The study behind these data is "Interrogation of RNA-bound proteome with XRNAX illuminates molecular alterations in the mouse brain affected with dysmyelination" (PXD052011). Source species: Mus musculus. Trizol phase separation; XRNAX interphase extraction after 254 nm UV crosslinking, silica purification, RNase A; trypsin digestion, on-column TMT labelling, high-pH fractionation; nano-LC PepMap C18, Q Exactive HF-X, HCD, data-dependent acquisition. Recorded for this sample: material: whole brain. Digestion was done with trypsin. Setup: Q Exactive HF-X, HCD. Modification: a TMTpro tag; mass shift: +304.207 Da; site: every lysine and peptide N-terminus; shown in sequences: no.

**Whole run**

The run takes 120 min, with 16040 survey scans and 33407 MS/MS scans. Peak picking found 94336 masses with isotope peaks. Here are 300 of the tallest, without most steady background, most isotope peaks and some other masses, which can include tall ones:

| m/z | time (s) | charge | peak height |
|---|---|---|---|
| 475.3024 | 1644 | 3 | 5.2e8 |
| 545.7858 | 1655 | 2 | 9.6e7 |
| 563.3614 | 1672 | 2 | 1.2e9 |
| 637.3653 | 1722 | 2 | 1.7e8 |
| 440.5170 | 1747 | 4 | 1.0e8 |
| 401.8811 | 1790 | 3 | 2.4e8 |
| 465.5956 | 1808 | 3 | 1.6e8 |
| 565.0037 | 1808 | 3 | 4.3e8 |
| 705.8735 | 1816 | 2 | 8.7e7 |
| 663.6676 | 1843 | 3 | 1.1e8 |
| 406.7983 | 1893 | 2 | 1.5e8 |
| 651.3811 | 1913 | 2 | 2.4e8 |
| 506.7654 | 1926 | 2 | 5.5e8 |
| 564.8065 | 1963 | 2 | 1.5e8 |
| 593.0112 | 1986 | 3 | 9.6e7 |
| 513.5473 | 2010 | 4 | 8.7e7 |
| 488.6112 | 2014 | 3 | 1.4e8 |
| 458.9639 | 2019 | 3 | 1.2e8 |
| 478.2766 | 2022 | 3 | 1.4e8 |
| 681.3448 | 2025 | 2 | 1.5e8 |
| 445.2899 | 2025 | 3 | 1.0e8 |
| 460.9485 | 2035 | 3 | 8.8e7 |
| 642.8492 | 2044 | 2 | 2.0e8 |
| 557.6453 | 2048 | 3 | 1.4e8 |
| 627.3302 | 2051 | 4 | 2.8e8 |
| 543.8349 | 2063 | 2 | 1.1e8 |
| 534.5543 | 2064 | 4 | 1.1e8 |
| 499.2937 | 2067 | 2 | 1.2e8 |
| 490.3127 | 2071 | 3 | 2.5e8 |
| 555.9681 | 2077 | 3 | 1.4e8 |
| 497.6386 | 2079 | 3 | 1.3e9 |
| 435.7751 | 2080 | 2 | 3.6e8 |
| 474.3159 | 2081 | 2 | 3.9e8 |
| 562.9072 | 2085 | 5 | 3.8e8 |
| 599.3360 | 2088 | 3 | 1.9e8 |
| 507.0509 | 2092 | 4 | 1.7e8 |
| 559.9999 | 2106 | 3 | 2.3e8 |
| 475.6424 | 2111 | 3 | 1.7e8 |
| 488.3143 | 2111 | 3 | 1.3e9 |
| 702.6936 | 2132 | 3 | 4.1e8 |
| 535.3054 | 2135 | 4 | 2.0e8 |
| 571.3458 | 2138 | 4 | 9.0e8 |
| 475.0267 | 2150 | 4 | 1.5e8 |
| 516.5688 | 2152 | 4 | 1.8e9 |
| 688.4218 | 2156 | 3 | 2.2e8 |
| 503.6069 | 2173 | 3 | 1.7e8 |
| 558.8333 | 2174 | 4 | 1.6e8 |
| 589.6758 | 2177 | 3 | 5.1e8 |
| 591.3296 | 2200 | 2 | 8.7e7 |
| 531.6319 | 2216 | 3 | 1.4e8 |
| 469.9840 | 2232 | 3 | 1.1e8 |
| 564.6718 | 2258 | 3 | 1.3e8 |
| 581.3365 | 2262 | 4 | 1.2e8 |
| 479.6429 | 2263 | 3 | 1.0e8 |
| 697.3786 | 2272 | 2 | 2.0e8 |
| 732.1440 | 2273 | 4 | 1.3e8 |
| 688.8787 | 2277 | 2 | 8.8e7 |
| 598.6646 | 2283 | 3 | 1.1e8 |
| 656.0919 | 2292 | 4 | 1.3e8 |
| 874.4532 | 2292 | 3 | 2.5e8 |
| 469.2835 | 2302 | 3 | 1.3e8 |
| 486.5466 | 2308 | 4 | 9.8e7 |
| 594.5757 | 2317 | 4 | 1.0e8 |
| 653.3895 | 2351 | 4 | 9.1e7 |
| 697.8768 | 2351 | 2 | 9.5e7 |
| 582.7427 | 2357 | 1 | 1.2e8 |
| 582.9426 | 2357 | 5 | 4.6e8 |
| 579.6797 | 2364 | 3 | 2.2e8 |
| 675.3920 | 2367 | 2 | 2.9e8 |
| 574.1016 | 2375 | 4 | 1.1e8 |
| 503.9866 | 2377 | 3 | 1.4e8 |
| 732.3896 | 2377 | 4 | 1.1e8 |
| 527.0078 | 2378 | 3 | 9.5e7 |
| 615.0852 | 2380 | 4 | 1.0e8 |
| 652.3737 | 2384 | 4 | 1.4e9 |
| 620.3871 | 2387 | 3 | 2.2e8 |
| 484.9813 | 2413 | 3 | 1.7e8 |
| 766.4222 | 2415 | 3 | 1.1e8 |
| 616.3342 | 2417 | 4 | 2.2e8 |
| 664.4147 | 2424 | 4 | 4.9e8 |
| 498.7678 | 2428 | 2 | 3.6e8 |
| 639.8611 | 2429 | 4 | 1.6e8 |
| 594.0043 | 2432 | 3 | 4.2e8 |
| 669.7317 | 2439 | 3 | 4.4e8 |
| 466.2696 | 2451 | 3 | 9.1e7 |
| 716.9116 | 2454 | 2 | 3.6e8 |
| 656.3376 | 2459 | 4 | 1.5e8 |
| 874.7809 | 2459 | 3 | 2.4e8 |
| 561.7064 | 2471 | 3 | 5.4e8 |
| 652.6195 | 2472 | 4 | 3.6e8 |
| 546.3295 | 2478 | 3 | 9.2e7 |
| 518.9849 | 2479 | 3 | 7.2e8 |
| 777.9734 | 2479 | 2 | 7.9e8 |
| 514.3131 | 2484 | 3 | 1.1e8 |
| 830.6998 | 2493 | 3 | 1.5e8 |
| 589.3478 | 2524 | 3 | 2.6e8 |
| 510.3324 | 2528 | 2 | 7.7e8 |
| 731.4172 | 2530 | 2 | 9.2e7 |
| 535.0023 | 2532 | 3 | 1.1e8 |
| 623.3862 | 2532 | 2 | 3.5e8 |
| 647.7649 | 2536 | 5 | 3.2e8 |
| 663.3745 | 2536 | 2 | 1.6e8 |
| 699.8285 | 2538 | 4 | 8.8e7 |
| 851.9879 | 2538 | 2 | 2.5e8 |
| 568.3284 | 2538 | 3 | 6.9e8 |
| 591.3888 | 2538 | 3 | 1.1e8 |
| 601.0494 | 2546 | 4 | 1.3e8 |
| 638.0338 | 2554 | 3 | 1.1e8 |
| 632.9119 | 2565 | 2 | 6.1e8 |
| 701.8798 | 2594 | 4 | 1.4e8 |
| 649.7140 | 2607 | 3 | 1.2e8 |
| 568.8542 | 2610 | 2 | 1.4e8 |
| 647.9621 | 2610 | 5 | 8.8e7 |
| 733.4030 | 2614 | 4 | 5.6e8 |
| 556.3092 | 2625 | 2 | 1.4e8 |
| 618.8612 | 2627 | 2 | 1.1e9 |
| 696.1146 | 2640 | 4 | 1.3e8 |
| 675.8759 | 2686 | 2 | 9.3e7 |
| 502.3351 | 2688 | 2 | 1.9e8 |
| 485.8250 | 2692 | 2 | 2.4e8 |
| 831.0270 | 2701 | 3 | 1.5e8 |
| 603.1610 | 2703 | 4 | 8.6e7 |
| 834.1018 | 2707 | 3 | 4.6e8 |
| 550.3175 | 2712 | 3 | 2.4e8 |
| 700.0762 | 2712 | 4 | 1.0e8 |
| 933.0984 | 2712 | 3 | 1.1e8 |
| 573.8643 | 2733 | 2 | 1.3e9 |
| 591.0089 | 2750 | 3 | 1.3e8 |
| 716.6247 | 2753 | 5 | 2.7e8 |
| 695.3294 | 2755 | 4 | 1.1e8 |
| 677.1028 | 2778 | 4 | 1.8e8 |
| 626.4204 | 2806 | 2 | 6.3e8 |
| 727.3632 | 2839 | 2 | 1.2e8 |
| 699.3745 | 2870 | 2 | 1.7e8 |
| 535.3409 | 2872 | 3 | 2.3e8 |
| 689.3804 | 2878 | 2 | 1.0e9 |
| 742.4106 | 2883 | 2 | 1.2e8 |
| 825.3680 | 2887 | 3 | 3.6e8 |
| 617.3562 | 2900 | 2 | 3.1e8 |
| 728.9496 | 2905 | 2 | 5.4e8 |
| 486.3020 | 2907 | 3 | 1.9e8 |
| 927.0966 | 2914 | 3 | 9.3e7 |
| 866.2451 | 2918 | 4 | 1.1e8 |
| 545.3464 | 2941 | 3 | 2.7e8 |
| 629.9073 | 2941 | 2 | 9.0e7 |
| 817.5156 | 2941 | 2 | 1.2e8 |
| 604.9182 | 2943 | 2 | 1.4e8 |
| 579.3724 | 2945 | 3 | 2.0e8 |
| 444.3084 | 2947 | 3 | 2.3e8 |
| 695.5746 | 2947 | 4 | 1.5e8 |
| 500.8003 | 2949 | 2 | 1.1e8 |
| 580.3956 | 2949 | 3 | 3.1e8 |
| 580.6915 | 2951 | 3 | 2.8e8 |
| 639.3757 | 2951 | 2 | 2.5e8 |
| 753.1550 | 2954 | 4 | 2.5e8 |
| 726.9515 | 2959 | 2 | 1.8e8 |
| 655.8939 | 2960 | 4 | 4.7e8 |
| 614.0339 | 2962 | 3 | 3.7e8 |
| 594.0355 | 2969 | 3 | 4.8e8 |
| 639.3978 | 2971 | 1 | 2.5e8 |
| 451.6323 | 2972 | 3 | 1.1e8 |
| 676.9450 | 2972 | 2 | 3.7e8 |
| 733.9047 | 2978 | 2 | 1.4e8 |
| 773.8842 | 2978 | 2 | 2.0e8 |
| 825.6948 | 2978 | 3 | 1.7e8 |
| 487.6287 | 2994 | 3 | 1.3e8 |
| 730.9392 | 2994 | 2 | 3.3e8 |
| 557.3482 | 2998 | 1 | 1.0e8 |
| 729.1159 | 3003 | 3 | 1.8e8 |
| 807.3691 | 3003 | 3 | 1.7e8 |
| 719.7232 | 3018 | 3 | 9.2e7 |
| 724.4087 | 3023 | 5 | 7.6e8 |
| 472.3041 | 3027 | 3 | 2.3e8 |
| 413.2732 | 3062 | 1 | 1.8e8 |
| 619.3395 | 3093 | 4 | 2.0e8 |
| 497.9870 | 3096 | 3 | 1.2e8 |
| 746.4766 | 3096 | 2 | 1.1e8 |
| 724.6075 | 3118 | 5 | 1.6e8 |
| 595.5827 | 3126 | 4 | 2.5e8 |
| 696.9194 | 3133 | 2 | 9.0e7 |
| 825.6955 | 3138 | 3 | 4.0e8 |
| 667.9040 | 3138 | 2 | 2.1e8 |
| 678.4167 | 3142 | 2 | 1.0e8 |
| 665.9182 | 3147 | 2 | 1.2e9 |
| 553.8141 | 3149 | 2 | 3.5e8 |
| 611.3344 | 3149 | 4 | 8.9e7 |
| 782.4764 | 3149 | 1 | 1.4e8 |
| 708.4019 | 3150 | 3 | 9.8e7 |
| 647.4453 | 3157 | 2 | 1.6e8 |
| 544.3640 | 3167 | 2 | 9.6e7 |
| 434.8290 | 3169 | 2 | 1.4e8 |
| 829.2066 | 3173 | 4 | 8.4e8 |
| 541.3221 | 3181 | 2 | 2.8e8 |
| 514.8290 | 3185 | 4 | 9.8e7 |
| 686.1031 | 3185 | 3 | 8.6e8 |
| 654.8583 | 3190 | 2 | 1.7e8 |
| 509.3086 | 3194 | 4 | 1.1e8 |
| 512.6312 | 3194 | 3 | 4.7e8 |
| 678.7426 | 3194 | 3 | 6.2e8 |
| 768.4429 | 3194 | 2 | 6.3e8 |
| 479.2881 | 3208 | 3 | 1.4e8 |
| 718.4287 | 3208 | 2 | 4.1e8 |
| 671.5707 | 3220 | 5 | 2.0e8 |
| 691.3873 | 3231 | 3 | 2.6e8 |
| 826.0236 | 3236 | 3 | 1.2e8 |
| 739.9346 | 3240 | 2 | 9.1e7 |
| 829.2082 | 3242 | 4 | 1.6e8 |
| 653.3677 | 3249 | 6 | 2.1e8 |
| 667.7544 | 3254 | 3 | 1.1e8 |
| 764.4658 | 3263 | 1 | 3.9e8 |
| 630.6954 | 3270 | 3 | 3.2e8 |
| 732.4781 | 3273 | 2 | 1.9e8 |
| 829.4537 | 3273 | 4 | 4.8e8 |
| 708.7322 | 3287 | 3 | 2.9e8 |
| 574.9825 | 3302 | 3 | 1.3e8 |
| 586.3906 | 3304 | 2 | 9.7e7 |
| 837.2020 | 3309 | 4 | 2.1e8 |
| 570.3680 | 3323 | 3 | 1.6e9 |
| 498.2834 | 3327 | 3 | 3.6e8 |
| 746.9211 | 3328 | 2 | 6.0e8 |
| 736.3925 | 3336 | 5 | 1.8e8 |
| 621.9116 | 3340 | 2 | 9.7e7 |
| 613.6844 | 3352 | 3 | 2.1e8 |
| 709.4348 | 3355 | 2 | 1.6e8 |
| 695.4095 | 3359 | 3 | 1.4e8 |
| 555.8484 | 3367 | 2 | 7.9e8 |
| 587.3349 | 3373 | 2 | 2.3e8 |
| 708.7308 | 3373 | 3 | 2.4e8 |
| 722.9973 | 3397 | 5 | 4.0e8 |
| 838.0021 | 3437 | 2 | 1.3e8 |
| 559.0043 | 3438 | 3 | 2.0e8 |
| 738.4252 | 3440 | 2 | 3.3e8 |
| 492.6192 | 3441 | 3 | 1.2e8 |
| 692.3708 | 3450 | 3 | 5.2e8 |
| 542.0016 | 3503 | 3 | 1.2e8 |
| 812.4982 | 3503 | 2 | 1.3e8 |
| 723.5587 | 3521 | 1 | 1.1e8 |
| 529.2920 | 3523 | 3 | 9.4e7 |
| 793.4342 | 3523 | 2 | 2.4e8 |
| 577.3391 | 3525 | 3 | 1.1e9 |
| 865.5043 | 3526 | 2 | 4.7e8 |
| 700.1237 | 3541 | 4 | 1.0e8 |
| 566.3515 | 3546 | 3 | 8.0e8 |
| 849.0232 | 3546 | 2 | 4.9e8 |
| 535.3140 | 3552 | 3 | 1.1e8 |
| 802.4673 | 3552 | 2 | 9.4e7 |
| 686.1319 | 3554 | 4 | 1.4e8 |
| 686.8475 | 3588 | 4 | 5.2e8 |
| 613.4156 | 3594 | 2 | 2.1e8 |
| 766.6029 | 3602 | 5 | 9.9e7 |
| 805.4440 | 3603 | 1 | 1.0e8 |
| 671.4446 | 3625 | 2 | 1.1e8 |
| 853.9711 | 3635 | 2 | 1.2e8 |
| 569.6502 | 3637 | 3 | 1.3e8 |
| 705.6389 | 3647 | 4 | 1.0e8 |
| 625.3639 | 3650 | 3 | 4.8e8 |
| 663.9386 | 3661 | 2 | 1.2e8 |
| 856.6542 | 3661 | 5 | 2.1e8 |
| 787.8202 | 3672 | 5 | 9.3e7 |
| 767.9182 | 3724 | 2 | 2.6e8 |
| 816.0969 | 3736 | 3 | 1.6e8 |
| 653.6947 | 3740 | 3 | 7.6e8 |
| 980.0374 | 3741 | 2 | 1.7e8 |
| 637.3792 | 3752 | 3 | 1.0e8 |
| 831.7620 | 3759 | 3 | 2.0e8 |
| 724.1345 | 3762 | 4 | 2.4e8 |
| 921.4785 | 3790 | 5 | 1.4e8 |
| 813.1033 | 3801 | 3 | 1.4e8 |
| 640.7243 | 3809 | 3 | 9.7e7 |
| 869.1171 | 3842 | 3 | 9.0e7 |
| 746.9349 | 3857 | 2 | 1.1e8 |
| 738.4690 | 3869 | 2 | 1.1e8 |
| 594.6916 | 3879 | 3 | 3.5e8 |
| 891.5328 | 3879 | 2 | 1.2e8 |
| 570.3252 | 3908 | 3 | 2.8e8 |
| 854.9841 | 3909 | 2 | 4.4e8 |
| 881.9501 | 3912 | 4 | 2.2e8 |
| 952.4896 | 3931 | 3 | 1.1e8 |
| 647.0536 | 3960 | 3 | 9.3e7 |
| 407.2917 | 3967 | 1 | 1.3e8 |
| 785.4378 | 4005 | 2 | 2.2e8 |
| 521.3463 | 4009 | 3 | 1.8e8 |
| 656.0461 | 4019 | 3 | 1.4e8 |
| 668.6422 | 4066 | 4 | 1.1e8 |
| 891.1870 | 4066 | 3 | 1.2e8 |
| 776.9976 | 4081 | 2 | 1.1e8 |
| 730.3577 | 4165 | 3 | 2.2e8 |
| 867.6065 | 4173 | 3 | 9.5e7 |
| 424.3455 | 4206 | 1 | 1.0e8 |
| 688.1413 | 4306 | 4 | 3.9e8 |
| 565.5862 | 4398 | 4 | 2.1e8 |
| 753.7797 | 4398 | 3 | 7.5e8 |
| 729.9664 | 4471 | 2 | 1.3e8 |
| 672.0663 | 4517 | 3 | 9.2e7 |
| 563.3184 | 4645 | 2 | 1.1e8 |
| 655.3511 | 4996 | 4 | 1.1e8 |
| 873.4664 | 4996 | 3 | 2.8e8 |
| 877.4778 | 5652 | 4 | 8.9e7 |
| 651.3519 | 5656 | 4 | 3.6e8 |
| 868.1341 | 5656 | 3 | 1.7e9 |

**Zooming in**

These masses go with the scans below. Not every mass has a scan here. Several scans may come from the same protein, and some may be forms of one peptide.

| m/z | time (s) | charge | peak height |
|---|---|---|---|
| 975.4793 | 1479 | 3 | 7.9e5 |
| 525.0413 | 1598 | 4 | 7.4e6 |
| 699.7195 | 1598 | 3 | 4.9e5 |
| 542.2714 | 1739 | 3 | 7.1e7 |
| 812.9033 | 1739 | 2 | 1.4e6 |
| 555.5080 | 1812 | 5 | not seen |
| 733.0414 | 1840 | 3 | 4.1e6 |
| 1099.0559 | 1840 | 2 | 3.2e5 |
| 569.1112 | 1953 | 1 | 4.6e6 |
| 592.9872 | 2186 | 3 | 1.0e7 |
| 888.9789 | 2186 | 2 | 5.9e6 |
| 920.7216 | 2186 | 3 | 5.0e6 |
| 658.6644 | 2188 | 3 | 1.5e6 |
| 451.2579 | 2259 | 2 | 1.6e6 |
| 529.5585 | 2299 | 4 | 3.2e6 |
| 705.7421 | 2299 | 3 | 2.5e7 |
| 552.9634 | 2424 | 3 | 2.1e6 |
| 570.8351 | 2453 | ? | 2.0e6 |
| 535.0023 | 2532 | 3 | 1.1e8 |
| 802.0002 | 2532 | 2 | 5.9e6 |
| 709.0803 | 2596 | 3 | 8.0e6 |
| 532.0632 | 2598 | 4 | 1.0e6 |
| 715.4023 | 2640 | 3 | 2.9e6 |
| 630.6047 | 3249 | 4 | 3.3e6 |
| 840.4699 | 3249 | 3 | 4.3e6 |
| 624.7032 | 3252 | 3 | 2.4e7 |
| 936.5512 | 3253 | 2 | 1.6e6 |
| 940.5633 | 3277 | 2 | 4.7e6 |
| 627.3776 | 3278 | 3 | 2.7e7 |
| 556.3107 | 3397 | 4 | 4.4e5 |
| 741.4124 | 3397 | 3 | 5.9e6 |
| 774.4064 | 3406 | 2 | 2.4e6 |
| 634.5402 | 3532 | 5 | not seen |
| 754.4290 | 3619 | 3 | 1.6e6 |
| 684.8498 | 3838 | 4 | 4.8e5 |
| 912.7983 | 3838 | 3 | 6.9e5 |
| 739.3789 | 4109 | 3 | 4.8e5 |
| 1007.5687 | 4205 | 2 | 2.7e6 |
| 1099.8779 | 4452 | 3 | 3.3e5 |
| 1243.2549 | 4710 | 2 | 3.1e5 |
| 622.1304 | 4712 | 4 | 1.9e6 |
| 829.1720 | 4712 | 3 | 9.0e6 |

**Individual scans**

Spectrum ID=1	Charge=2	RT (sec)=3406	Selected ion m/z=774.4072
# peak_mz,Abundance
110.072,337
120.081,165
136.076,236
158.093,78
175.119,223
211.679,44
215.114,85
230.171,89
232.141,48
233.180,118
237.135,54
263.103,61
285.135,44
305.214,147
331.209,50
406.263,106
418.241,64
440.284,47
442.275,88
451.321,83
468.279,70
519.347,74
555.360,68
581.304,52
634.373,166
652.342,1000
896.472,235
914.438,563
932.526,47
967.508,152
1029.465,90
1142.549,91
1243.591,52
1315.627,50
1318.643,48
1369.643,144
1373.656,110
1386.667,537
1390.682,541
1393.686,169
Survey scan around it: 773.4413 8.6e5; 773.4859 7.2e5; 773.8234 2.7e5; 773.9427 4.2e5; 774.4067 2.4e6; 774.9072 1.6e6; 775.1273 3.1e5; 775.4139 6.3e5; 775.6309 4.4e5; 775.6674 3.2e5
Matched peaks:
y_6	652.34
y_8	914.44
imm Y	136.08
b_5	896.47
y_1	175.12
b_3	634.37
imm F	120.08
b_6	967.51
cleaved tag	305.21
b_1	406.26
y_10	1142.55
y_9	1029.47
y_2-NH3	215.11
y_1-NH3	158.09
b_2	519.35
y_4	418.24
int. DF	263.10
y_5	581.30
y_3	331.21
y_2	232.14
Best candidate: TIDFDAYSVGR, 0.99

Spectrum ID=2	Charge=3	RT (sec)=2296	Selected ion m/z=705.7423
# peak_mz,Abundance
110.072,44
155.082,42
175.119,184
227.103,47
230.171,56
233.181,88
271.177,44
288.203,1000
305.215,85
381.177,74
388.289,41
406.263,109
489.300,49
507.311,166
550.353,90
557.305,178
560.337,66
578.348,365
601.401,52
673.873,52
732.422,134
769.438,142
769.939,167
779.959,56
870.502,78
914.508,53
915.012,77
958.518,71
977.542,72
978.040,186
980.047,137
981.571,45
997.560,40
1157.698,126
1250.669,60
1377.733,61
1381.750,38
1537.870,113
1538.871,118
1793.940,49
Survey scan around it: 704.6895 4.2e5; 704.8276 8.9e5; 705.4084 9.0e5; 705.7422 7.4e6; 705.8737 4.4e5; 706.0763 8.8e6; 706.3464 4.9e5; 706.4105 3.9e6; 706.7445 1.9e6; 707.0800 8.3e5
Matched peaks:
y_2	288.20
b_3	578.35
y_1	175.12
y_5	557.31
y_12^2+i	769.94
b_2	507.31
y_12^2	769.44
b_5	732.42
y_8	1157.70
y_12+i	1538.87
y_12	1537.87
b_1	406.26
a_3	550.35
cleaved tag	305.22
int. PAKPGD	870.50
b_13^2+i	915.01
int. PGPE	381.18
b_7	958.52
b_3-H2O	560.34
b_10^2	779.96
b_13^2	914.51
int. PAK	601.40
b_2-H2O	489.30
int. PE	227.10
y_2-NH3	271.18
int. PG	155.08
Best candidate: TTAPGPEPAKPGDLR, 0.99

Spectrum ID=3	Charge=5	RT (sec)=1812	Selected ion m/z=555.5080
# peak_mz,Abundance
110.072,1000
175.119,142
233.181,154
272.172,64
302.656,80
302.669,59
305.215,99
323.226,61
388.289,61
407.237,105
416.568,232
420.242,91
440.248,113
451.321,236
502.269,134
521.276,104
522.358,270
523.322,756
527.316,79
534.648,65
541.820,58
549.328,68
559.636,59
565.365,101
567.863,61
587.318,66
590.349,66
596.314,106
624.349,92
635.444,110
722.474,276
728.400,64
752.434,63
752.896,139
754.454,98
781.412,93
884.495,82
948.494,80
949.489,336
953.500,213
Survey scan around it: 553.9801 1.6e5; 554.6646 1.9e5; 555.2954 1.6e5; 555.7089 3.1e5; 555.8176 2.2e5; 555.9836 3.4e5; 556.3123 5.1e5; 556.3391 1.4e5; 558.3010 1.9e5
Matched peaks:
imm H	110.07
y_4	722.47
y_2	522.36
y_1	451.32
b_5^3	416.57
b_12-H2O^2	953.50
b_8^2	752.90
b_8^3	502.27
b_6^3	440.25
y_3	635.44
b_11^3	596.31
b_9^3	521.28
cleaved tag	305.22
b_9^2	781.41
b_5^2	624.35
b_1	420.24
y_7-H2O^2	549.33
y_11^2	728.40
Best candidate: DEKEHAADGPQHQSLAK, 0.99

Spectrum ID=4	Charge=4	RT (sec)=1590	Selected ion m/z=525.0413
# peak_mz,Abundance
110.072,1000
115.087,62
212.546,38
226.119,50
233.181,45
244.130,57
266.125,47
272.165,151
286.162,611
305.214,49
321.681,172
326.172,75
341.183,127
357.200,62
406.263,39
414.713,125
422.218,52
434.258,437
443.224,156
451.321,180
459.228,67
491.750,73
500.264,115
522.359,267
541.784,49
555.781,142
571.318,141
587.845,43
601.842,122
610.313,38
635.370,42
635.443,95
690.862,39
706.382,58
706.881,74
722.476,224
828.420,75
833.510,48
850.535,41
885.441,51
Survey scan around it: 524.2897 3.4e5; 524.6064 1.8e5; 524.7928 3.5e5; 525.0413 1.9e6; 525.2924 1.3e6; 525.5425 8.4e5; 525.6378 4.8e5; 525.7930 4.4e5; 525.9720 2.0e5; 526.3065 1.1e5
Against scan 3, the neutral mass is about 676.37 Da lighter. Recurring here: scan 3's y_1, y_2, y_3 and y_4. Moved by the same mass, divided by the ion's charge: scan 3's b_5^2 to 286.16 (b_2^2 here), b_8^2 to 414.71 (b_5^2 here), b_9^2 to 443.22 (b_6^2 here).
Matched peaks:
imm H	110.07
b_2^2	286.16
b_1	434.26
y_2	522.36
y_4	722.48
y_1	451.32
b_3^2	321.68
b_6^2	443.22
b_8^2	555.78
b_2	571.32
b_5^2	414.71
y_3	635.44
b_5	828.42
b_7^2	491.75
b_10^3	459.23
b_4^2	357.20
b_6	885.44
int. PQ	226.12
cleaved tag	305.21
y_5-NH3	833.51
int. QH	266.13
y_9^2	635.37
y_5	850.54
a_1	406.26
Best candidate: EHAADGPQHQSLAK, 0.99

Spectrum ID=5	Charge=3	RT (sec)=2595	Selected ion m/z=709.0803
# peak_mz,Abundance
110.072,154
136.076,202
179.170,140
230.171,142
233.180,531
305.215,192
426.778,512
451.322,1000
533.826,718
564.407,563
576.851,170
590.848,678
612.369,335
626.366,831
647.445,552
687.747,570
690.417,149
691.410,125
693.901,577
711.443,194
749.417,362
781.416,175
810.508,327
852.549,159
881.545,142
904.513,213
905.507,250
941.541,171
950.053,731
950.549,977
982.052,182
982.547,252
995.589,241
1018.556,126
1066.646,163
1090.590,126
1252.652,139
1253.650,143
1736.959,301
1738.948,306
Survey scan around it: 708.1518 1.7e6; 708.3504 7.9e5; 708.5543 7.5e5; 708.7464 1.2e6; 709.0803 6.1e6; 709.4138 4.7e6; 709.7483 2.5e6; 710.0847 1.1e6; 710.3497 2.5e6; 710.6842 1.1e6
Matched peaks:
y_1	451.32
b_6^2	626.37
b_4^2	533.83
b_5^2	590.85
parent-CH4SO^3	687.75
y_2	564.41
y_3-CH4SO	647.45
b_2^2	426.78
y_4-CH4SO	810.51
y_6-CH4SO	995.59
imm Y	136.08
y_3	711.44
cleaved tag	305.22
b_8^2	781.42
b_4	1066.65
b_2	852.55
y_5-CH4SO	881.55
Best candidate: KDVDNAYM(ox)IK, 0.99

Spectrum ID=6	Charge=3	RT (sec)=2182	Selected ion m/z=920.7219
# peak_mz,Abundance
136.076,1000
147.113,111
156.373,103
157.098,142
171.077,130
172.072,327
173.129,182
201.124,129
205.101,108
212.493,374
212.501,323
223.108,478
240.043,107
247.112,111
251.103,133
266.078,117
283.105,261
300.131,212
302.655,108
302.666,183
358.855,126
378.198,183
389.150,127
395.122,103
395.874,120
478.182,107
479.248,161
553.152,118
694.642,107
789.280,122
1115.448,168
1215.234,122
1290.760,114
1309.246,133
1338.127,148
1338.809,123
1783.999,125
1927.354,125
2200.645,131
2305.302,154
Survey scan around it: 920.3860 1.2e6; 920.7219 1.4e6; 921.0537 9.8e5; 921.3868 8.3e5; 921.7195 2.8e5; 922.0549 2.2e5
Matched peaks: none
Best candidate: no confident match

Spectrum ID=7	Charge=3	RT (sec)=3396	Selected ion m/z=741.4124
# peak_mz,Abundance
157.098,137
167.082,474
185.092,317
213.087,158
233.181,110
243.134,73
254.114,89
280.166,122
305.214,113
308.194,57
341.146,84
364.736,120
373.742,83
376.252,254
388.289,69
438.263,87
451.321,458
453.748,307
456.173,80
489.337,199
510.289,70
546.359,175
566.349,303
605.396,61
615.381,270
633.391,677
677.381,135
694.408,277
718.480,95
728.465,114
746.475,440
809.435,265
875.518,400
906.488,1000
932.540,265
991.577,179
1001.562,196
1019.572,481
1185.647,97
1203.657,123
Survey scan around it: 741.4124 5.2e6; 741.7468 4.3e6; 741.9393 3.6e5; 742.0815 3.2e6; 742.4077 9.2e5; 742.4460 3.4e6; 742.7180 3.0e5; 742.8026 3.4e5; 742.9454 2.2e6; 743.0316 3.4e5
Matched peaks:
y_5	906.49
b_4	633.39
b_8	1019.57
int. SP-H2O	167.08
y_1	451.32
b_5	746.48
b_6	875.52
int. SP	185.09
y_5^2	453.75
y_2	566.35
y_3	694.41
b_4-H2O	615.38
y_4	809.44
b_7	932.54
b_1	376.25
b_2	489.34
b_8-H2O	1001.56
a_8	991.58
b_3	546.36
int. PD	213.09
int. SP-CO	157.10
y_3-NH3	677.38
b_10	1203.66
b_5-H2O	728.47
cleaved tag	305.21
b_10-H2O	1185.65
a_5	718.48
int. PDQ	341.15
int. PDQD	456.17
int. LE	243.13
y_6^2	510.29
a_4	605.40
Best candidate: ALGSLEGSPSLPDQDK, 0.99

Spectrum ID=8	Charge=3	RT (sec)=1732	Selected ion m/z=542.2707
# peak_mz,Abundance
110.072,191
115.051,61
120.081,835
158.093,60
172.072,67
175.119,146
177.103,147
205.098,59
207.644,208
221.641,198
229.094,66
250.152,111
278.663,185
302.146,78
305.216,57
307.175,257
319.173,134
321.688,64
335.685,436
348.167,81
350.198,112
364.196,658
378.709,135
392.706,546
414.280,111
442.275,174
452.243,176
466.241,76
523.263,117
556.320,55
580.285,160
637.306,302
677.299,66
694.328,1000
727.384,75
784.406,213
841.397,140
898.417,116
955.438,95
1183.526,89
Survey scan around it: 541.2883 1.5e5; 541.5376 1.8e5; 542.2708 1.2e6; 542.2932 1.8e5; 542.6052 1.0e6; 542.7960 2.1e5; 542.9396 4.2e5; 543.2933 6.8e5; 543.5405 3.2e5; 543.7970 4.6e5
Matched peaks:
y_8	694.33
imm F	120.08
b_6^2	364.20
b_7^2	392.71
b_5^2	335.69
y_7	637.31
b_4^2	307.18
b_7	784.41
b_1^2	221.64
imm H	110.07
b_3^2	278.66
b_1	442.28
y_6	580.29
int. GF-CO	177.10
y_1	175.12
y_9	841.40
y_3	319.17
y_5	523.26
y_10	898.42
a_1	414.28
b_2^2	250.15
y_11	955.44
y_15	1183.53
y_3-NH3	302.15
y_4	466.24
b_6	727.38
int. GGG	172.07
int. GGGG	229.09
y_8-NH3	677.30
int. GG	115.05
y_1-NH3	158.09
int. GF	205.10
cleaved tag	305.22
b_3	556.32
Best candidate: HGGGGGGFGGGGFGSR, 0.99

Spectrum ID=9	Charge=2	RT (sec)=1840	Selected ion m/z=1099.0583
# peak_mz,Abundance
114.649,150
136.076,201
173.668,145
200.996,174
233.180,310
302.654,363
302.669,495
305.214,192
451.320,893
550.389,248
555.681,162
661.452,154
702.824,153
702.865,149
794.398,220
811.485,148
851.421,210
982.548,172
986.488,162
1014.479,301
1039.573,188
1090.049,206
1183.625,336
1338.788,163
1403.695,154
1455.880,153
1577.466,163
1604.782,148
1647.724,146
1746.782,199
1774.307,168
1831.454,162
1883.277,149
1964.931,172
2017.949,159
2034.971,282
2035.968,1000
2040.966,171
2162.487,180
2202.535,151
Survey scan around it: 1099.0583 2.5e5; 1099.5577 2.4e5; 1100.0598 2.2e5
Matched peaks:
y_1	451.32
y_11	1183.63
b_9	1014.48
y_2	550.39
b_7	794.40
b_8	851.42
parent-H2O^2	1090.05
imm Y	136.08
b_19	1746.78
cleaved tag	305.21
y_9	1039.57
y_8	982.55
a_9	986.49
y_13	1403.70
y_5	811.49
y_16	1604.78
b_18	1647.72
Best candidate: GGSSSGGGYGSGGGGSSSVK, 0.90

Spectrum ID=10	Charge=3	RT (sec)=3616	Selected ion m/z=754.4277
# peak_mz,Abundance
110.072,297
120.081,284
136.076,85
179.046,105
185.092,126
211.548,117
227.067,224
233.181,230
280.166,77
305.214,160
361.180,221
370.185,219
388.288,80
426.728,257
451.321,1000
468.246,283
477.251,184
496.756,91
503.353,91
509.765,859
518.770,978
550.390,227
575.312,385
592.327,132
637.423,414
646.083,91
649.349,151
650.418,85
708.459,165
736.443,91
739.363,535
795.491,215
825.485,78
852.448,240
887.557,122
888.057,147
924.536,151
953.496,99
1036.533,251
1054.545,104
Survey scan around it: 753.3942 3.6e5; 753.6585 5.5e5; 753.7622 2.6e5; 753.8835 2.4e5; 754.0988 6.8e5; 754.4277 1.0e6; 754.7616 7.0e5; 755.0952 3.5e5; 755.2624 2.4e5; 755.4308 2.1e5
Matched peaks:
y_1	451.32
b_4	739.36
y_3	637.42
b_7-H2O	1036.53
b_5	852.45
y_2	550.39
y_5	795.49
y_4	708.46
cleaved tag	305.21
y_6	924.54
b_3	592.33
b_7	1054.55
b_6	953.50
Best candidate: ASEM(ox)ITTLAVESASVK, 0.99

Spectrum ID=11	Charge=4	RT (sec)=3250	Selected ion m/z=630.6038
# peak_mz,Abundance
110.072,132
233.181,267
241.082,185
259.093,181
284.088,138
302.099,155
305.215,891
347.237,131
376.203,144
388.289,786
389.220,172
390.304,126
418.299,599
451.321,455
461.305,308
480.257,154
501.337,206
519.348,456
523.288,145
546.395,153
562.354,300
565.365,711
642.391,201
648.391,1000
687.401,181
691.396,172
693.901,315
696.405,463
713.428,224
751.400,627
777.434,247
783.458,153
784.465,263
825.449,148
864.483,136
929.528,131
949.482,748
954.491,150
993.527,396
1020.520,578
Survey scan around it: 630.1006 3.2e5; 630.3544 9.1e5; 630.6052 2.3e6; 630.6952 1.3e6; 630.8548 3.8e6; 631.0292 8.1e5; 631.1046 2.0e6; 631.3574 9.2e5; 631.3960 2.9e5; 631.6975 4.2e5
Matched peaks:
b_3	648.39
cleaved tag	305.22
b_6	949.48
y_2	565.37
b_1	418.30
b_7	1020.52
y_3	696.41
b_2	519.35
y_1	451.32
y_6^2	693.90
int. KE	562.35
b_4	777.43
b_2-H2O	501.34
int. EE-H2O	241.08
int. EE	259.09
int. KEE	691.40
int. EGD	302.10
b_9^2	783.46
int. LK	546.40
y_5	954.49
y_4	825.45
int. EGD-H2O	284.09
a_1	390.30
Best candidate: LTEEGDALKEEMNK, 0.99

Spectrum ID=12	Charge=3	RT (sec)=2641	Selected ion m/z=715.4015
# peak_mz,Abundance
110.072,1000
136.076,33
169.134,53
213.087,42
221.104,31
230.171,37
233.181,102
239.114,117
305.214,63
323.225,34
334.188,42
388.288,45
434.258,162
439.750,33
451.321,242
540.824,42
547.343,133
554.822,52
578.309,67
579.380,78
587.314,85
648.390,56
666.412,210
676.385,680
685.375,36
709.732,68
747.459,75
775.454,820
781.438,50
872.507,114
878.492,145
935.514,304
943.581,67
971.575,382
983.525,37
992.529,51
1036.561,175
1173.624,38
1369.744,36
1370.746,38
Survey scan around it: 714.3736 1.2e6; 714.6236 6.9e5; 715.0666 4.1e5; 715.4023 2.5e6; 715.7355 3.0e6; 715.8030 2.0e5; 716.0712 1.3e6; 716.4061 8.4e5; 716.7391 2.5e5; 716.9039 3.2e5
Matched peaks:
imm H	110.07
b_4	775.45
b_3	676.39
b_6	971.58
y_6	935.51
y_1	451.32
y_3	666.41
y_7	1036.56
b_1	434.26
y_5	878.49
b_2	547.34
int. HT	239.11
b_5	872.51
y_8^2	587.31
y_2	579.38
a_4	747.46
parent-NH3^3	709.73
y_8-H2O^2	578.31
a_6	943.58
cleaved tag	305.21
a_3	648.39
b_7^2	554.82
y_4	781.44
int. PVH	334.19
int. PN(deam)	213.09
y_8	1173.62
y_10+i	1370.75
y_10	1369.74
y_10^2	685.38
y_5^2	439.75
int. HT-H2O	221.10
Best candidate: ELEVPVHTGPN(deam)SQK, 0.99

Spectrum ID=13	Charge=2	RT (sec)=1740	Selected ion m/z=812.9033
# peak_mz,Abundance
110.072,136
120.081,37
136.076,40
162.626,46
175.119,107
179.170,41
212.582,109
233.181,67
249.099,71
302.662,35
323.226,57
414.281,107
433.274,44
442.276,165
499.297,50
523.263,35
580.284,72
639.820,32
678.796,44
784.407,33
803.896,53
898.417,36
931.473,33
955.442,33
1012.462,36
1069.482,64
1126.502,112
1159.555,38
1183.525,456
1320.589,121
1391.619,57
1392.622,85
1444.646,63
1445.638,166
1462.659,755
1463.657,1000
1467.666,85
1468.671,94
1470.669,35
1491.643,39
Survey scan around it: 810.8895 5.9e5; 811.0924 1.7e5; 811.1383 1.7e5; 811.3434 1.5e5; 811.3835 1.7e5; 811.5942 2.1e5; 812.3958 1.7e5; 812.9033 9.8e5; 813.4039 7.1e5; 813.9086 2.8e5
The same neutral mass as scan 8, in a different charge state and at about the same time. The peaks in common include that scan's b_1, b_7, y_1, y_5, y_6, y_10, y_11 and y_15.
Matched peaks:
y_15	1183.53
b_1	442.28
imm H	110.07
y_14	1126.50
a_1	414.28
y_1	175.12
y_6	580.28
y_13	1069.48
parent-H2O^2	803.90
b_2	499.30
b_12	1159.56
imm F	120.08
y_12	1012.46
y_10	898.42
y_5	523.26
b_8	931.47
y_11	955.44
b_7	784.41
Best candidate: HGGGGGGFGGGGFGSR, 0.99

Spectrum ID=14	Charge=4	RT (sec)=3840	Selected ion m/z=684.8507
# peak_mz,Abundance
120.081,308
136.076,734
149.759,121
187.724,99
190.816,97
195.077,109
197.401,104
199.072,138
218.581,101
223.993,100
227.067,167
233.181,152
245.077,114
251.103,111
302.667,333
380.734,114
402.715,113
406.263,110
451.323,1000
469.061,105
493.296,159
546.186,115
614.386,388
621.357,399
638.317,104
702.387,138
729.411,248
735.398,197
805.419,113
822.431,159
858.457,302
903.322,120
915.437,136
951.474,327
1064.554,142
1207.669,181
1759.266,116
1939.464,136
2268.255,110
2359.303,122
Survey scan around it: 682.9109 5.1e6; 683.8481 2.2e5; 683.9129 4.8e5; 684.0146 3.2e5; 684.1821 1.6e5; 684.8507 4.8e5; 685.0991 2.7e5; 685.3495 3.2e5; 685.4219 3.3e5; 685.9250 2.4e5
Matched peaks:
y_1	451.32
imm Y	136.08
b_3	621.36
y_2	614.39
b_6	951.47
y_4	858.46
y_3	729.41
b_4	735.40
int. ED-H2O	227.07
b_5	822.43
b_2	493.30
b_7	1064.55
int. ED	245.08
b_1	406.26
Best candidate: TSQNSELNNMQDLVEDYK, 0.99

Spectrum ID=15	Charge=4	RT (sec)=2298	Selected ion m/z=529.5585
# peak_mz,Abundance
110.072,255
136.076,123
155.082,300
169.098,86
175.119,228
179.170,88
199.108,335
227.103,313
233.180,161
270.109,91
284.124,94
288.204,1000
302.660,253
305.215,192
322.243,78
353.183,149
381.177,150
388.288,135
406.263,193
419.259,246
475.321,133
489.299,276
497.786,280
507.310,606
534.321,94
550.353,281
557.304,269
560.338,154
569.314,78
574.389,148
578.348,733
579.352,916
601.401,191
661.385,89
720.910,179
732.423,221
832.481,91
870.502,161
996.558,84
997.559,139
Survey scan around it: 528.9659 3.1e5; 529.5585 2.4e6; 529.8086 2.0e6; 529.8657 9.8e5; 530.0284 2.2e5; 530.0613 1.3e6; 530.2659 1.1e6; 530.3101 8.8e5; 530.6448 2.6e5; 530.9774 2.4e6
Same neutral mass as scan 2, in a different charge state and at about the same time. The peaks in common include scan 2's b_1, b_2, b_3, b_5, y_1, y_2 and y_5.
Matched peaks:
y_2	288.20
y_8^2	579.35
b_3	578.35
b_2	507.31
int. PE-CO	199.11
int. PE	227.10
int. PG	155.08
a_3	550.35
b_2-H2O	489.30
y_5	557.30
y_1	175.12
b_5	732.42
b_1	406.26
cleaved tag	305.22
int. PAK	601.40
y_11^2	720.91
int. PAKPGD	870.50
b_3-H2O	560.34
int. PGPE	381.18
int. GPE	284.12
int. PGD	270.11
int. AP	169.10
Best candidate: TTAPGPEPAKPGDLR, 0.99

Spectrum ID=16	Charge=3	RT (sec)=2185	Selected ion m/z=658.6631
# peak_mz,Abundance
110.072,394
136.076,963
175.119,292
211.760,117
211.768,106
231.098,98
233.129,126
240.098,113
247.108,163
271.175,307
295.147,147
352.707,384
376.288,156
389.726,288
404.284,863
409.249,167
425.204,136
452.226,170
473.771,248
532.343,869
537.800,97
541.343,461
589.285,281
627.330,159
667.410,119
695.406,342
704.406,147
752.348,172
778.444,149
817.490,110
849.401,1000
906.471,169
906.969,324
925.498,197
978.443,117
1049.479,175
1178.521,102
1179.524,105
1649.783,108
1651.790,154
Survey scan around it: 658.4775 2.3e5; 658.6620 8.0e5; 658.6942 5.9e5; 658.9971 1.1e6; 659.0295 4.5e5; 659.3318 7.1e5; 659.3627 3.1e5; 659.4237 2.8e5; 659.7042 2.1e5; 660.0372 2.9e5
Matched peaks:
y_6	849.40
imm Y	136.08
b_2	532.34
b_1	404.28
imm H	110.07
b_3	695.41
y_1	175.12
y_4	589.29
b_5	925.50
y_8	1049.48
y_5	752.35
y_3	452.23
a_1	376.29
b_4-H2O	778.44
y_4^2	295.15
y_6^2	425.20
a_3	667.41
y_7	978.44
y_9+i	1179.52
y_9	1178.52
int. TE	231.10
Best candidate: VQYTEAEPYHNYR, 0.99

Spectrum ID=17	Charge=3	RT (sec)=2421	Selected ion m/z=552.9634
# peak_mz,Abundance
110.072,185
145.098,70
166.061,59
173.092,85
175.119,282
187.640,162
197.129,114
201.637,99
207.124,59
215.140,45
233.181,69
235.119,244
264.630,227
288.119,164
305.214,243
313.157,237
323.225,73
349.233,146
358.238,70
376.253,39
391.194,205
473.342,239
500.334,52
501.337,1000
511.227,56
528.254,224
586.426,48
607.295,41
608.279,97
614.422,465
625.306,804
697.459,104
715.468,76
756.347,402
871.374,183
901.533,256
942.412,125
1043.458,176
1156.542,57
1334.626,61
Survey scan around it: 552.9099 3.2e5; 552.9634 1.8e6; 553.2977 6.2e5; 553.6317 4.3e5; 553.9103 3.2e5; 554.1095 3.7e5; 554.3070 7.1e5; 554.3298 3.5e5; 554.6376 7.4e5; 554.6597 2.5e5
Matched peaks:
b_2	501.34
y_5	625.31
b_3	614.42
y_6	756.35
y_1	175.12
b_6	901.53
int. PH	235.12
cleaved tag	305.21
a_2	473.34
y_5^2	313.16
y_4^2	264.63
y_4	528.25
y_3	391.19
imm H	110.07
y_7	871.37
y_9	1043.46
int. TAD	288.12
y_8	942.41
int. LT-H2O	197.13
b_4-H2O	697.46
y_5-NH3	608.28
int. TA	173.09
b_4	715.47
int. TA-CO	145.10
int. PH-CO	207.12
y_10	1156.54
y_4-NH3	511.23
a_3	586.43
int. LT	215.14
y_5-H2O	607.30
Best candidate: PVLTADMPHSER, 0.99

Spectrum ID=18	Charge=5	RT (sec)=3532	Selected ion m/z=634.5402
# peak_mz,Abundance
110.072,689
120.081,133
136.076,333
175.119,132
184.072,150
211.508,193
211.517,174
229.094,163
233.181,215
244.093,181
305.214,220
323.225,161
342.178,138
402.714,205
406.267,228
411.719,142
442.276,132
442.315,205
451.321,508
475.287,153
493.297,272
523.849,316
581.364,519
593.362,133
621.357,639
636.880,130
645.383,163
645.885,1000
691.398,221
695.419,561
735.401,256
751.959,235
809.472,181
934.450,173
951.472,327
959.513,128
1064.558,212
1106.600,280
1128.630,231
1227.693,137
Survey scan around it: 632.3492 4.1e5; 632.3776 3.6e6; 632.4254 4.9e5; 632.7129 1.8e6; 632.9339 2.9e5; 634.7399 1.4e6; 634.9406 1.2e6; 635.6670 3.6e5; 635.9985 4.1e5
Against scan 14, this peptide measures about 432.29 Da heavier. Shared peaks include that scan's b_1, b_2, b_3, b_4, b_6, b_7 and y_1.
Matched peaks:
y_5^2	645.89
b_3	621.36
y_6^2	695.42
y_4^2	581.36
y_1	451.32
imm Y	136.08
b_6	951.47
y_3^2	523.85
b_2	493.30
b_4	735.40
y_7^2	751.96
b_1	406.27
cleaved tag	305.21
b_7	1064.56
y_2^2	442.32
int. QD	244.09
y_8^2	809.47
b_6-NH3	934.45
int. NN	229.09
b_2-H2O	475.29
int. LNN	342.18
a_3	593.36
y_5-H2O^2	636.88
Best candidate: TSQNSELNNMQDLVEDYKK, 0.99

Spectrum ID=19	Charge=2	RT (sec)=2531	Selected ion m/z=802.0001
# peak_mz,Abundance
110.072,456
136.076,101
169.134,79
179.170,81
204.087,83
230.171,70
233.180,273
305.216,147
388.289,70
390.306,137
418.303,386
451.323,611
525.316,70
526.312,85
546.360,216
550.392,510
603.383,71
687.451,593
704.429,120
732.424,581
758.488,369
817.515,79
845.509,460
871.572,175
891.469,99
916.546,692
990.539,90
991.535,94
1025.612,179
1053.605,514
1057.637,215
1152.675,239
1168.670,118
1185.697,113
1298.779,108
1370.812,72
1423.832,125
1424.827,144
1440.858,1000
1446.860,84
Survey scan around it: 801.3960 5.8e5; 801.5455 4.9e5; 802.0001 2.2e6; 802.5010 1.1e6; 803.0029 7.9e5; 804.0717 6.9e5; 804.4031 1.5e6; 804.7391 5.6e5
Matched peaks:
b_6	916.55
y_1	451.32
y_3	687.45
b_4	732.42
b_7	1053.61
y_2	550.39
b_5	845.51
imm H	110.07
b_1	418.30
y_4	758.49
b_8	1152.68
b_2	546.36
y_7	1057.64
a_7	1025.61
y_5	871.57
cleaved tag	305.22
a_1	390.31
a_4	704.43
y_8-NH3	1168.67
y_8	1185.70
a_5	817.52
b_3	603.38
Best candidate: LQGEIAHVK, 0.99

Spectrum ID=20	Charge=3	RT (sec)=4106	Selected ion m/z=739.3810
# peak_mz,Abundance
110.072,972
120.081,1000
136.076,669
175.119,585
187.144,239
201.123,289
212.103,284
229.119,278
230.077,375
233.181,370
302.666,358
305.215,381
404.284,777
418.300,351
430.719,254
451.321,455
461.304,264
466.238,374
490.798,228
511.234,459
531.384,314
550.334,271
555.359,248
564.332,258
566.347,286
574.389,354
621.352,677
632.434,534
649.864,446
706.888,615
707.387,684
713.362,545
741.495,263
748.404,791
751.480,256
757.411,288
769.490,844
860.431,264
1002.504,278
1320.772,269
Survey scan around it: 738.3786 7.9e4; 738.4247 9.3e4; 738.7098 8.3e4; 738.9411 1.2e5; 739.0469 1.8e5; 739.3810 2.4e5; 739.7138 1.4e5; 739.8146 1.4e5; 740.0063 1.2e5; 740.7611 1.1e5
Matched peaks:
imm F	120.08
imm Y	136.08
b_4	713.36
y_1	451.32
cleaved tag	305.22
y_2	566.35
b_7	1002.50
b_5	860.43
Best candidate: YGGMFAAVEGAYEN(deam)K, 0.85

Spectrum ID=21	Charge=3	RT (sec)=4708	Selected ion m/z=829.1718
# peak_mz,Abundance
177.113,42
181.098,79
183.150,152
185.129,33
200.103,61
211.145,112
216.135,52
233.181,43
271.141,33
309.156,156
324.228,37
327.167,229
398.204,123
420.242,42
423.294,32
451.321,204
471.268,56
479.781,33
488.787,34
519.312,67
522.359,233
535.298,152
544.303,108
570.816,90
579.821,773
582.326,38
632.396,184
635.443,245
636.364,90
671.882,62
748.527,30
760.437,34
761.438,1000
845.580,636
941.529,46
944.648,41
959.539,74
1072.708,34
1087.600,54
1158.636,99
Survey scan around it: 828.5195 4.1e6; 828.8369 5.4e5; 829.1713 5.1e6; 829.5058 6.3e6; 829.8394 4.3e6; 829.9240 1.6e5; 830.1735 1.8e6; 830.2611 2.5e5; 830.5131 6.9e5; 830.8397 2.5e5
Matched peaks:
b_4	761.44
y_5	845.58
y_3	635.44
y_2	522.36
int. PTQ	327.17
y_1	451.32
b_3	632.40
int. PTQ-H2O	309.16
int. PI-CO	183.15
int. PTQA	398.20
int. PI	211.15
b_8	1158.64
b_6	959.54
b_2	519.31
int. QA	200.10
b_7	1087.60
b_6-H2O	941.53
b_1	420.24
y_6	944.65
int. PTQALA	582.33
int. PIL	324.23
y_8	1072.71
int. AL	185.13
int. AAGA	271.14
y_5^2	423.29
y_4	748.53
Best candidate: DVLEPTQALAAGAVPILAK, 0.99

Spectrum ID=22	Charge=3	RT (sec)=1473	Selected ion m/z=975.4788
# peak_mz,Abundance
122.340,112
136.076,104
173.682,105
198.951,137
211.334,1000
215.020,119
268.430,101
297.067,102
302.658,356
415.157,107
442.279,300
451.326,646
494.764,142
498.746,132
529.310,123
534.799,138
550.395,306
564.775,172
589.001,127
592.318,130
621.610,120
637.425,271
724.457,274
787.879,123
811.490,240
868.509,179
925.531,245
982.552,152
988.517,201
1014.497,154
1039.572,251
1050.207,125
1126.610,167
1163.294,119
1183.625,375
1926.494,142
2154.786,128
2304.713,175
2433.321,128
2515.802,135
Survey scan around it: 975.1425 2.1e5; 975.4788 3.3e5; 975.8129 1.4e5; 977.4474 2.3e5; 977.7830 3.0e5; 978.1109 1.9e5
Matched peaks:
y_1	451.33
y_11	1183.63
y_2	550.40
b_1	442.28
y_4	724.46
y_3	637.43
y_9	1039.57
y_7	925.53
y_5	811.49
y_6	868.51
y_10	1126.61
y_8	982.55
y_11^2	592.32
b_2	529.31
imm Y	136.08
Best candidate: HSSGGGSRGGSSSGGGYGSGGGGSSSVK at M+2, 0.90

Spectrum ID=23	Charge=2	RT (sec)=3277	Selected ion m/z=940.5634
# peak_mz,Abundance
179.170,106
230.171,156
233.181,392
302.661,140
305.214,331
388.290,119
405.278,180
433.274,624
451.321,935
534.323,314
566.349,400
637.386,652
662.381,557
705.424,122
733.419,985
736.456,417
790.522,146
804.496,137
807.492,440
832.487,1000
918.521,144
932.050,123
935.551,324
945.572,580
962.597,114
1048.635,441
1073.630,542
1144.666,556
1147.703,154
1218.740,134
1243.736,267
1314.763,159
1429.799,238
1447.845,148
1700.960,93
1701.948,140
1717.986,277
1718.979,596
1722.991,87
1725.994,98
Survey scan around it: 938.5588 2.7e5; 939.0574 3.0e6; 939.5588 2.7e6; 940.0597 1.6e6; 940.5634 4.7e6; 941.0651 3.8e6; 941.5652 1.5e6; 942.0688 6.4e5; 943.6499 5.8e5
Matched peaks:
b_5	832.49
b_4	733.42
y_1	451.32
y_3	637.39
b_1	433.27
b_6	945.57
b_3	662.38
b_8	1144.67
b_7	1073.63
y_7	1048.64
y_5	807.49
y_4	736.46
y_2	566.35
cleaved tag	305.21
y_6	935.55
b_2	534.32
b_9	1243.74
b_11	1429.80
a_1	405.28
b_10	1314.76
y_8	1147.70
y_11	1447.85
y_6-NH3	918.52
a_5	804.50
y_9	1218.74
parent-NH3^2	932.05
a_4	705.42
Best candidate: QTQAVLQAVADK, 0.99

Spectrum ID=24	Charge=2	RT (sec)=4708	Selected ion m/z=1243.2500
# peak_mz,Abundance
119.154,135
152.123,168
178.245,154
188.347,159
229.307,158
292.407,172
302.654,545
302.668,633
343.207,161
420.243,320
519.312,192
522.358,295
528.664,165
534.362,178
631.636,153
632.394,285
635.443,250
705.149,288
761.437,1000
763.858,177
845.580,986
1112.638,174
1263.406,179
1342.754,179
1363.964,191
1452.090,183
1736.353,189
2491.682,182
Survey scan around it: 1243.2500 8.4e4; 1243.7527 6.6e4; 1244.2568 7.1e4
The same neutral mass as scan 21, at another charge and at about the same time. The peaks in common include scan 21's b_1, b_2, b_3, b_4, y_2, y_3 and y_5.
Matched peaks:
b_4	761.44
y_5	845.58
b_1	420.24
y_2	522.36
b_3	632.39
y_3	635.44
b_2	519.31
b_10	1342.75
Best candidate: DVLEPTQALAAGAVPILAK, 0.90

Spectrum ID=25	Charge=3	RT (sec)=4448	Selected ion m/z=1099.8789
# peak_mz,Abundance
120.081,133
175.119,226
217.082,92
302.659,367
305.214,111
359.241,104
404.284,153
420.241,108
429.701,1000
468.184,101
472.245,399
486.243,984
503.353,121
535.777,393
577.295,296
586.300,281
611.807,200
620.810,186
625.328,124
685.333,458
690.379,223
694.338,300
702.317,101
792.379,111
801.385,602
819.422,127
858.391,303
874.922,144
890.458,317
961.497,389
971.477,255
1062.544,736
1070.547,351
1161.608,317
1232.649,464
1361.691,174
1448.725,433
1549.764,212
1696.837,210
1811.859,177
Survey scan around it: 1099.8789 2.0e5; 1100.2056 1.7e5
Matched peaks:
b_5^2	429.70
b_6^2	486.24
y_10	1062.54
b_12^2	801.39
y_12	1232.65
b_10-H2O^2	685.33
y_14	1448.73
y_9-H2O^2	472.25
b_7^2	535.78
y_9	961.50
b_7	1070.55
y_8	890.46
y_11	1161.61
b_5	858.39
b_10^2	694.34
b_8-H2O^2	577.30
b_8^2	586.30
b_6	971.48
y_1	175.12
y_6	690.38
y_15	1549.76
y_16	1696.84
b_9-H2O^2	620.81
y_17	1811.86
y_13	1361.69
b_13^2	874.92
imm F	120.08
y_7	819.42
b_12-H2O^2	792.38
cleaved tag	305.21
b_1	420.24
y_3	359.24
int. SE	217.08
Best candidate: DAHDDIVTSEVDFTSEAVTAAETTEALR, 0.99

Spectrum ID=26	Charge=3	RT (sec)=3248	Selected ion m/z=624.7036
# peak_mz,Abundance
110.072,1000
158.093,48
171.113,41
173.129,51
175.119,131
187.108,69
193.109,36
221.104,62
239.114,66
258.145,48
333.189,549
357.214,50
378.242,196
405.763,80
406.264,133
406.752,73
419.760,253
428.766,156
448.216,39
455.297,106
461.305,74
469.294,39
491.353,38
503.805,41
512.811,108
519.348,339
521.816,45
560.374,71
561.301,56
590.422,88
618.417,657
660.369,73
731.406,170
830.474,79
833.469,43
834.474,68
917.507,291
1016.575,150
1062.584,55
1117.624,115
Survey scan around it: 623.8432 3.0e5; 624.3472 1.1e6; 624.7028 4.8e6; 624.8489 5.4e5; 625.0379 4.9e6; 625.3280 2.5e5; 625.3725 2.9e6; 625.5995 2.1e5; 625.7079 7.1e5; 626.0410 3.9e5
Matched peaks:
imm H	110.07
b_3	618.42
y_3	333.19
b_2	519.35
y_9	917.51
b_5-H2O^2	419.76
b_4^2	378.24
y_7	731.41
b_5^2	428.77
y_10	1016.58
b_1	406.26
y_1	175.12
y_11	1117.62
b_7-H2O^2	512.81
a_3	590.42
y_8	830.47
y_6	660.37
int. VS	187.11
int. HT	239.11
int. HT-H2O	221.10
y_5	561.30
int. VSVA	357.21
int. SVA	258.15
y_1-NH3	158.09
b_7^2	521.82
int. VA	171.11
y_4	448.22
b_6-H2O^2	469.29
a_2	491.35
Best candidate: TLVHTVSVAVIDGTR, 0.99

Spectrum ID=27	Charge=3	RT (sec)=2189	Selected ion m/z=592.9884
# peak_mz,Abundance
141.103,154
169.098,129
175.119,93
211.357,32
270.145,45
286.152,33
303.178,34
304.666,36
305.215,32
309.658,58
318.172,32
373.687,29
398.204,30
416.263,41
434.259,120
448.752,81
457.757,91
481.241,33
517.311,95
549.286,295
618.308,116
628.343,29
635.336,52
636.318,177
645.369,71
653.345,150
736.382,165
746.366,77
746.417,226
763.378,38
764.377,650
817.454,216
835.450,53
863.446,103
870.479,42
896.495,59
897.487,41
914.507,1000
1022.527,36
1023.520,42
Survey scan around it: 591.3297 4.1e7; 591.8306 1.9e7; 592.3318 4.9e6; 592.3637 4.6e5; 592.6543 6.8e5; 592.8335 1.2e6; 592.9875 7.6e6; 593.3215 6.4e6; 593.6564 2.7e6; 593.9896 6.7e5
Matched peaks:
y_8	914.51
b_4	764.38
b_2	549.29
y_6	746.42
y_7	817.45
b_3	636.32
a_4	736.38
int. PA-CO	141.10
int. PA	169.10
b_1	434.26
b_3-H2O	618.31
b_5	863.45
y_4	517.31
y_1	175.12
y_8^2	457.76
y_8-H2O^2	448.75
b_4-H2O	746.37
y_5	645.37
y_8-H2O	896.50
a_5	835.45
int. PAT	270.15
y_8-NH3	897.49
y_3	416.26
y_2	303.18
y_2-NH3	286.15
cleaved tag	305.22
int. PATQ	398.20
y_5-NH3	628.34
Best candidate: EDSQVPATQTLQR, 0.99

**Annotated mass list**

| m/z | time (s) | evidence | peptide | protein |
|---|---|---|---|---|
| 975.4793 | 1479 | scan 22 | HSSGGGSRGGSSSGGGYGSGGGGSSSVK at M+2 | KRT2 of Homo sapiens (or a close relative), a contaminant |
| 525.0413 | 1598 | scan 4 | EHAADGPQHQSLAK | Akap12 |
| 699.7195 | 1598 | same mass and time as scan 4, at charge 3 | EHAADGPQHQSLAK | Akap12 |
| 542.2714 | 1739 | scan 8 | HGGGGGGFGGGGFGSR | KRT2 of Homo sapiens (or a close relative), a contaminant |
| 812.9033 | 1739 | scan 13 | HGGGGGGFGGGGFGSR | KRT2 of Homo sapiens (or a close relative), a contaminant |
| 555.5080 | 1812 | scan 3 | DEKEHAADGPQHQSLAK | Akap12 |
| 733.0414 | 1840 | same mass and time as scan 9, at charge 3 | GGSSSGGGYGSGGGGSSSVK | KRT2 of Homo sapiens (or a close relative), a contaminant |
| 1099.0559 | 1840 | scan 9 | GGSSSGGGYGSGGGGSSSVK | KRT2 of Homo sapiens (or a close relative), a contaminant |
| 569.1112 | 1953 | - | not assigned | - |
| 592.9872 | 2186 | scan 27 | EDSQVPATQTLQR | Akap12 |
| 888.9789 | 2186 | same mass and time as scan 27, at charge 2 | EDSQVPATQTLQR | Akap12 |
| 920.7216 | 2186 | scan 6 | not assigned | - |
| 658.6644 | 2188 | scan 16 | VQYTEAEPYHNYR | Zc3h18 |
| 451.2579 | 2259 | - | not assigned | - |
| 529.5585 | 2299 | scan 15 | TTAPGPEPAKPGDLR | Zc3h18 |
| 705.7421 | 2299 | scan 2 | TTAPGPEPAKPGDLR | Zc3h18 |
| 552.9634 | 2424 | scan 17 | PVLTADMPHSER | Akap12 |
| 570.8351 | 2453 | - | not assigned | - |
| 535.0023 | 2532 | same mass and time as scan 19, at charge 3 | LQGEIAHVK | KRT2 of Homo sapiens (or a close relative), a contaminant |
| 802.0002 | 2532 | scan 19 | LQGEIAHVK | KRT2 of Homo sapiens (or a close relative), a contaminant |
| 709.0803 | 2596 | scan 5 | KDVDNAYM(ox)IK | KRT2 of Homo sapiens (or a close relative), a contaminant |
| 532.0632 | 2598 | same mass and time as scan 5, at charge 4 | KDVDNAYM(ox)IK | KRT2 of Homo sapiens (or a close relative), a contaminant |
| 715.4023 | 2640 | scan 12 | ELEVPVHTGPN(deam)SQK | Akap12 |
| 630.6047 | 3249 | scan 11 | LTEEGDALKEEMNK | Akap12 |
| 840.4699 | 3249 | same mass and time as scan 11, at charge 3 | LTEEGDALKEEMNK | Akap12 |
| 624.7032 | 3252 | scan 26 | TLVHTVSVAVIDGTR | Akap12 |
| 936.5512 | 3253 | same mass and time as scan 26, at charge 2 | TLVHTVSVAVIDGTR | Akap12 |
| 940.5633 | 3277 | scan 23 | QTQAVLQAVADK | Akap12 |
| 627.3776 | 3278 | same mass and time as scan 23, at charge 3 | QTQAVLQAVADK | Akap12 |
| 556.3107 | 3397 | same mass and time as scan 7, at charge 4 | ALGSLEGSPSLPDQDK | Akap12 |
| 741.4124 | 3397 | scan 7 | ALGSLEGSPSLPDQDK | Akap12 |
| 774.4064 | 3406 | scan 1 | TIDFDAYSVGR | Crmp1 |
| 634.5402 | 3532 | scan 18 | TSQNSELNNMQDLVEDYKK | KRT2 of Homo sapiens (or a close relative), a contaminant |
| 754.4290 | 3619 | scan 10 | ASEM(ox)ITTLAVESASVK | Akap12 |
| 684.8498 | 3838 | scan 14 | TSQNSELNNMQDLVEDYK | KRT2 of Homo sapiens (or a close relative), a contaminant |
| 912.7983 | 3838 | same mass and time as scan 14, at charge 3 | TSQNSELNNMQDLVEDYK | KRT2 of Homo sapiens (or a close relative), a contaminant |
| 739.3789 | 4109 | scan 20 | YGGMFAAVEGAYEN(deam)K | Crmp1 |
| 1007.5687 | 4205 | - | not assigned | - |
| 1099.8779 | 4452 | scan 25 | DAHDDIVTSEVDFTSEAVTAAETTEALR | Akap12 |
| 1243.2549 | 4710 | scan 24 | DVLEPTQALAAGAVPILAK | Akap12 |
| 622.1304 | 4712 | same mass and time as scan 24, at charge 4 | DVLEPTQALAAGAVPILAK | Akap12 |
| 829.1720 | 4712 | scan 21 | DVLEPTQALAAGAVPILAK | Akap12 |

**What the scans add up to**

- Scans 1 and 20: 2 peptides of Dihydropyrimidinase-related protein 1 (Crmp1, Q6P1J1). These scans cover residues 32-57 of its 686 residues.
- Scans 2, 15 and 16: 2 peptides of Zinc finger CCCH domain-containing protein 18 (Zc3h18, Q0P678). These scans cover residues 386-398 and 648-662 of its 948 residues.
- Scans 3, 4, 7, 10, 11, 12, 17, 21, 23, 24, 25, 26 and 27: 12 peptides of A-kinase anchor protein 12 (Akap12, Q9WTQ5). These scans cover residues 867-881, 938-965, 1017-1028, 1031-1043, 1208-1226, 1251-1264, 1334-1345, 1348-1363, 1589-1604, 1616-1632 and 1653-1666 of its 1684 residues.
- Scans 5, 8, 9, 13, 14, 18, 19 and 22: 7 peptides of Keratin, type II cytoskeletal 2 epidermal (KRT2, P35908, Homo sapiens), a common contaminant. These scans cover residues 46-61, 248-266, 287-296, 406-414 and 596-623 of its 639 residues.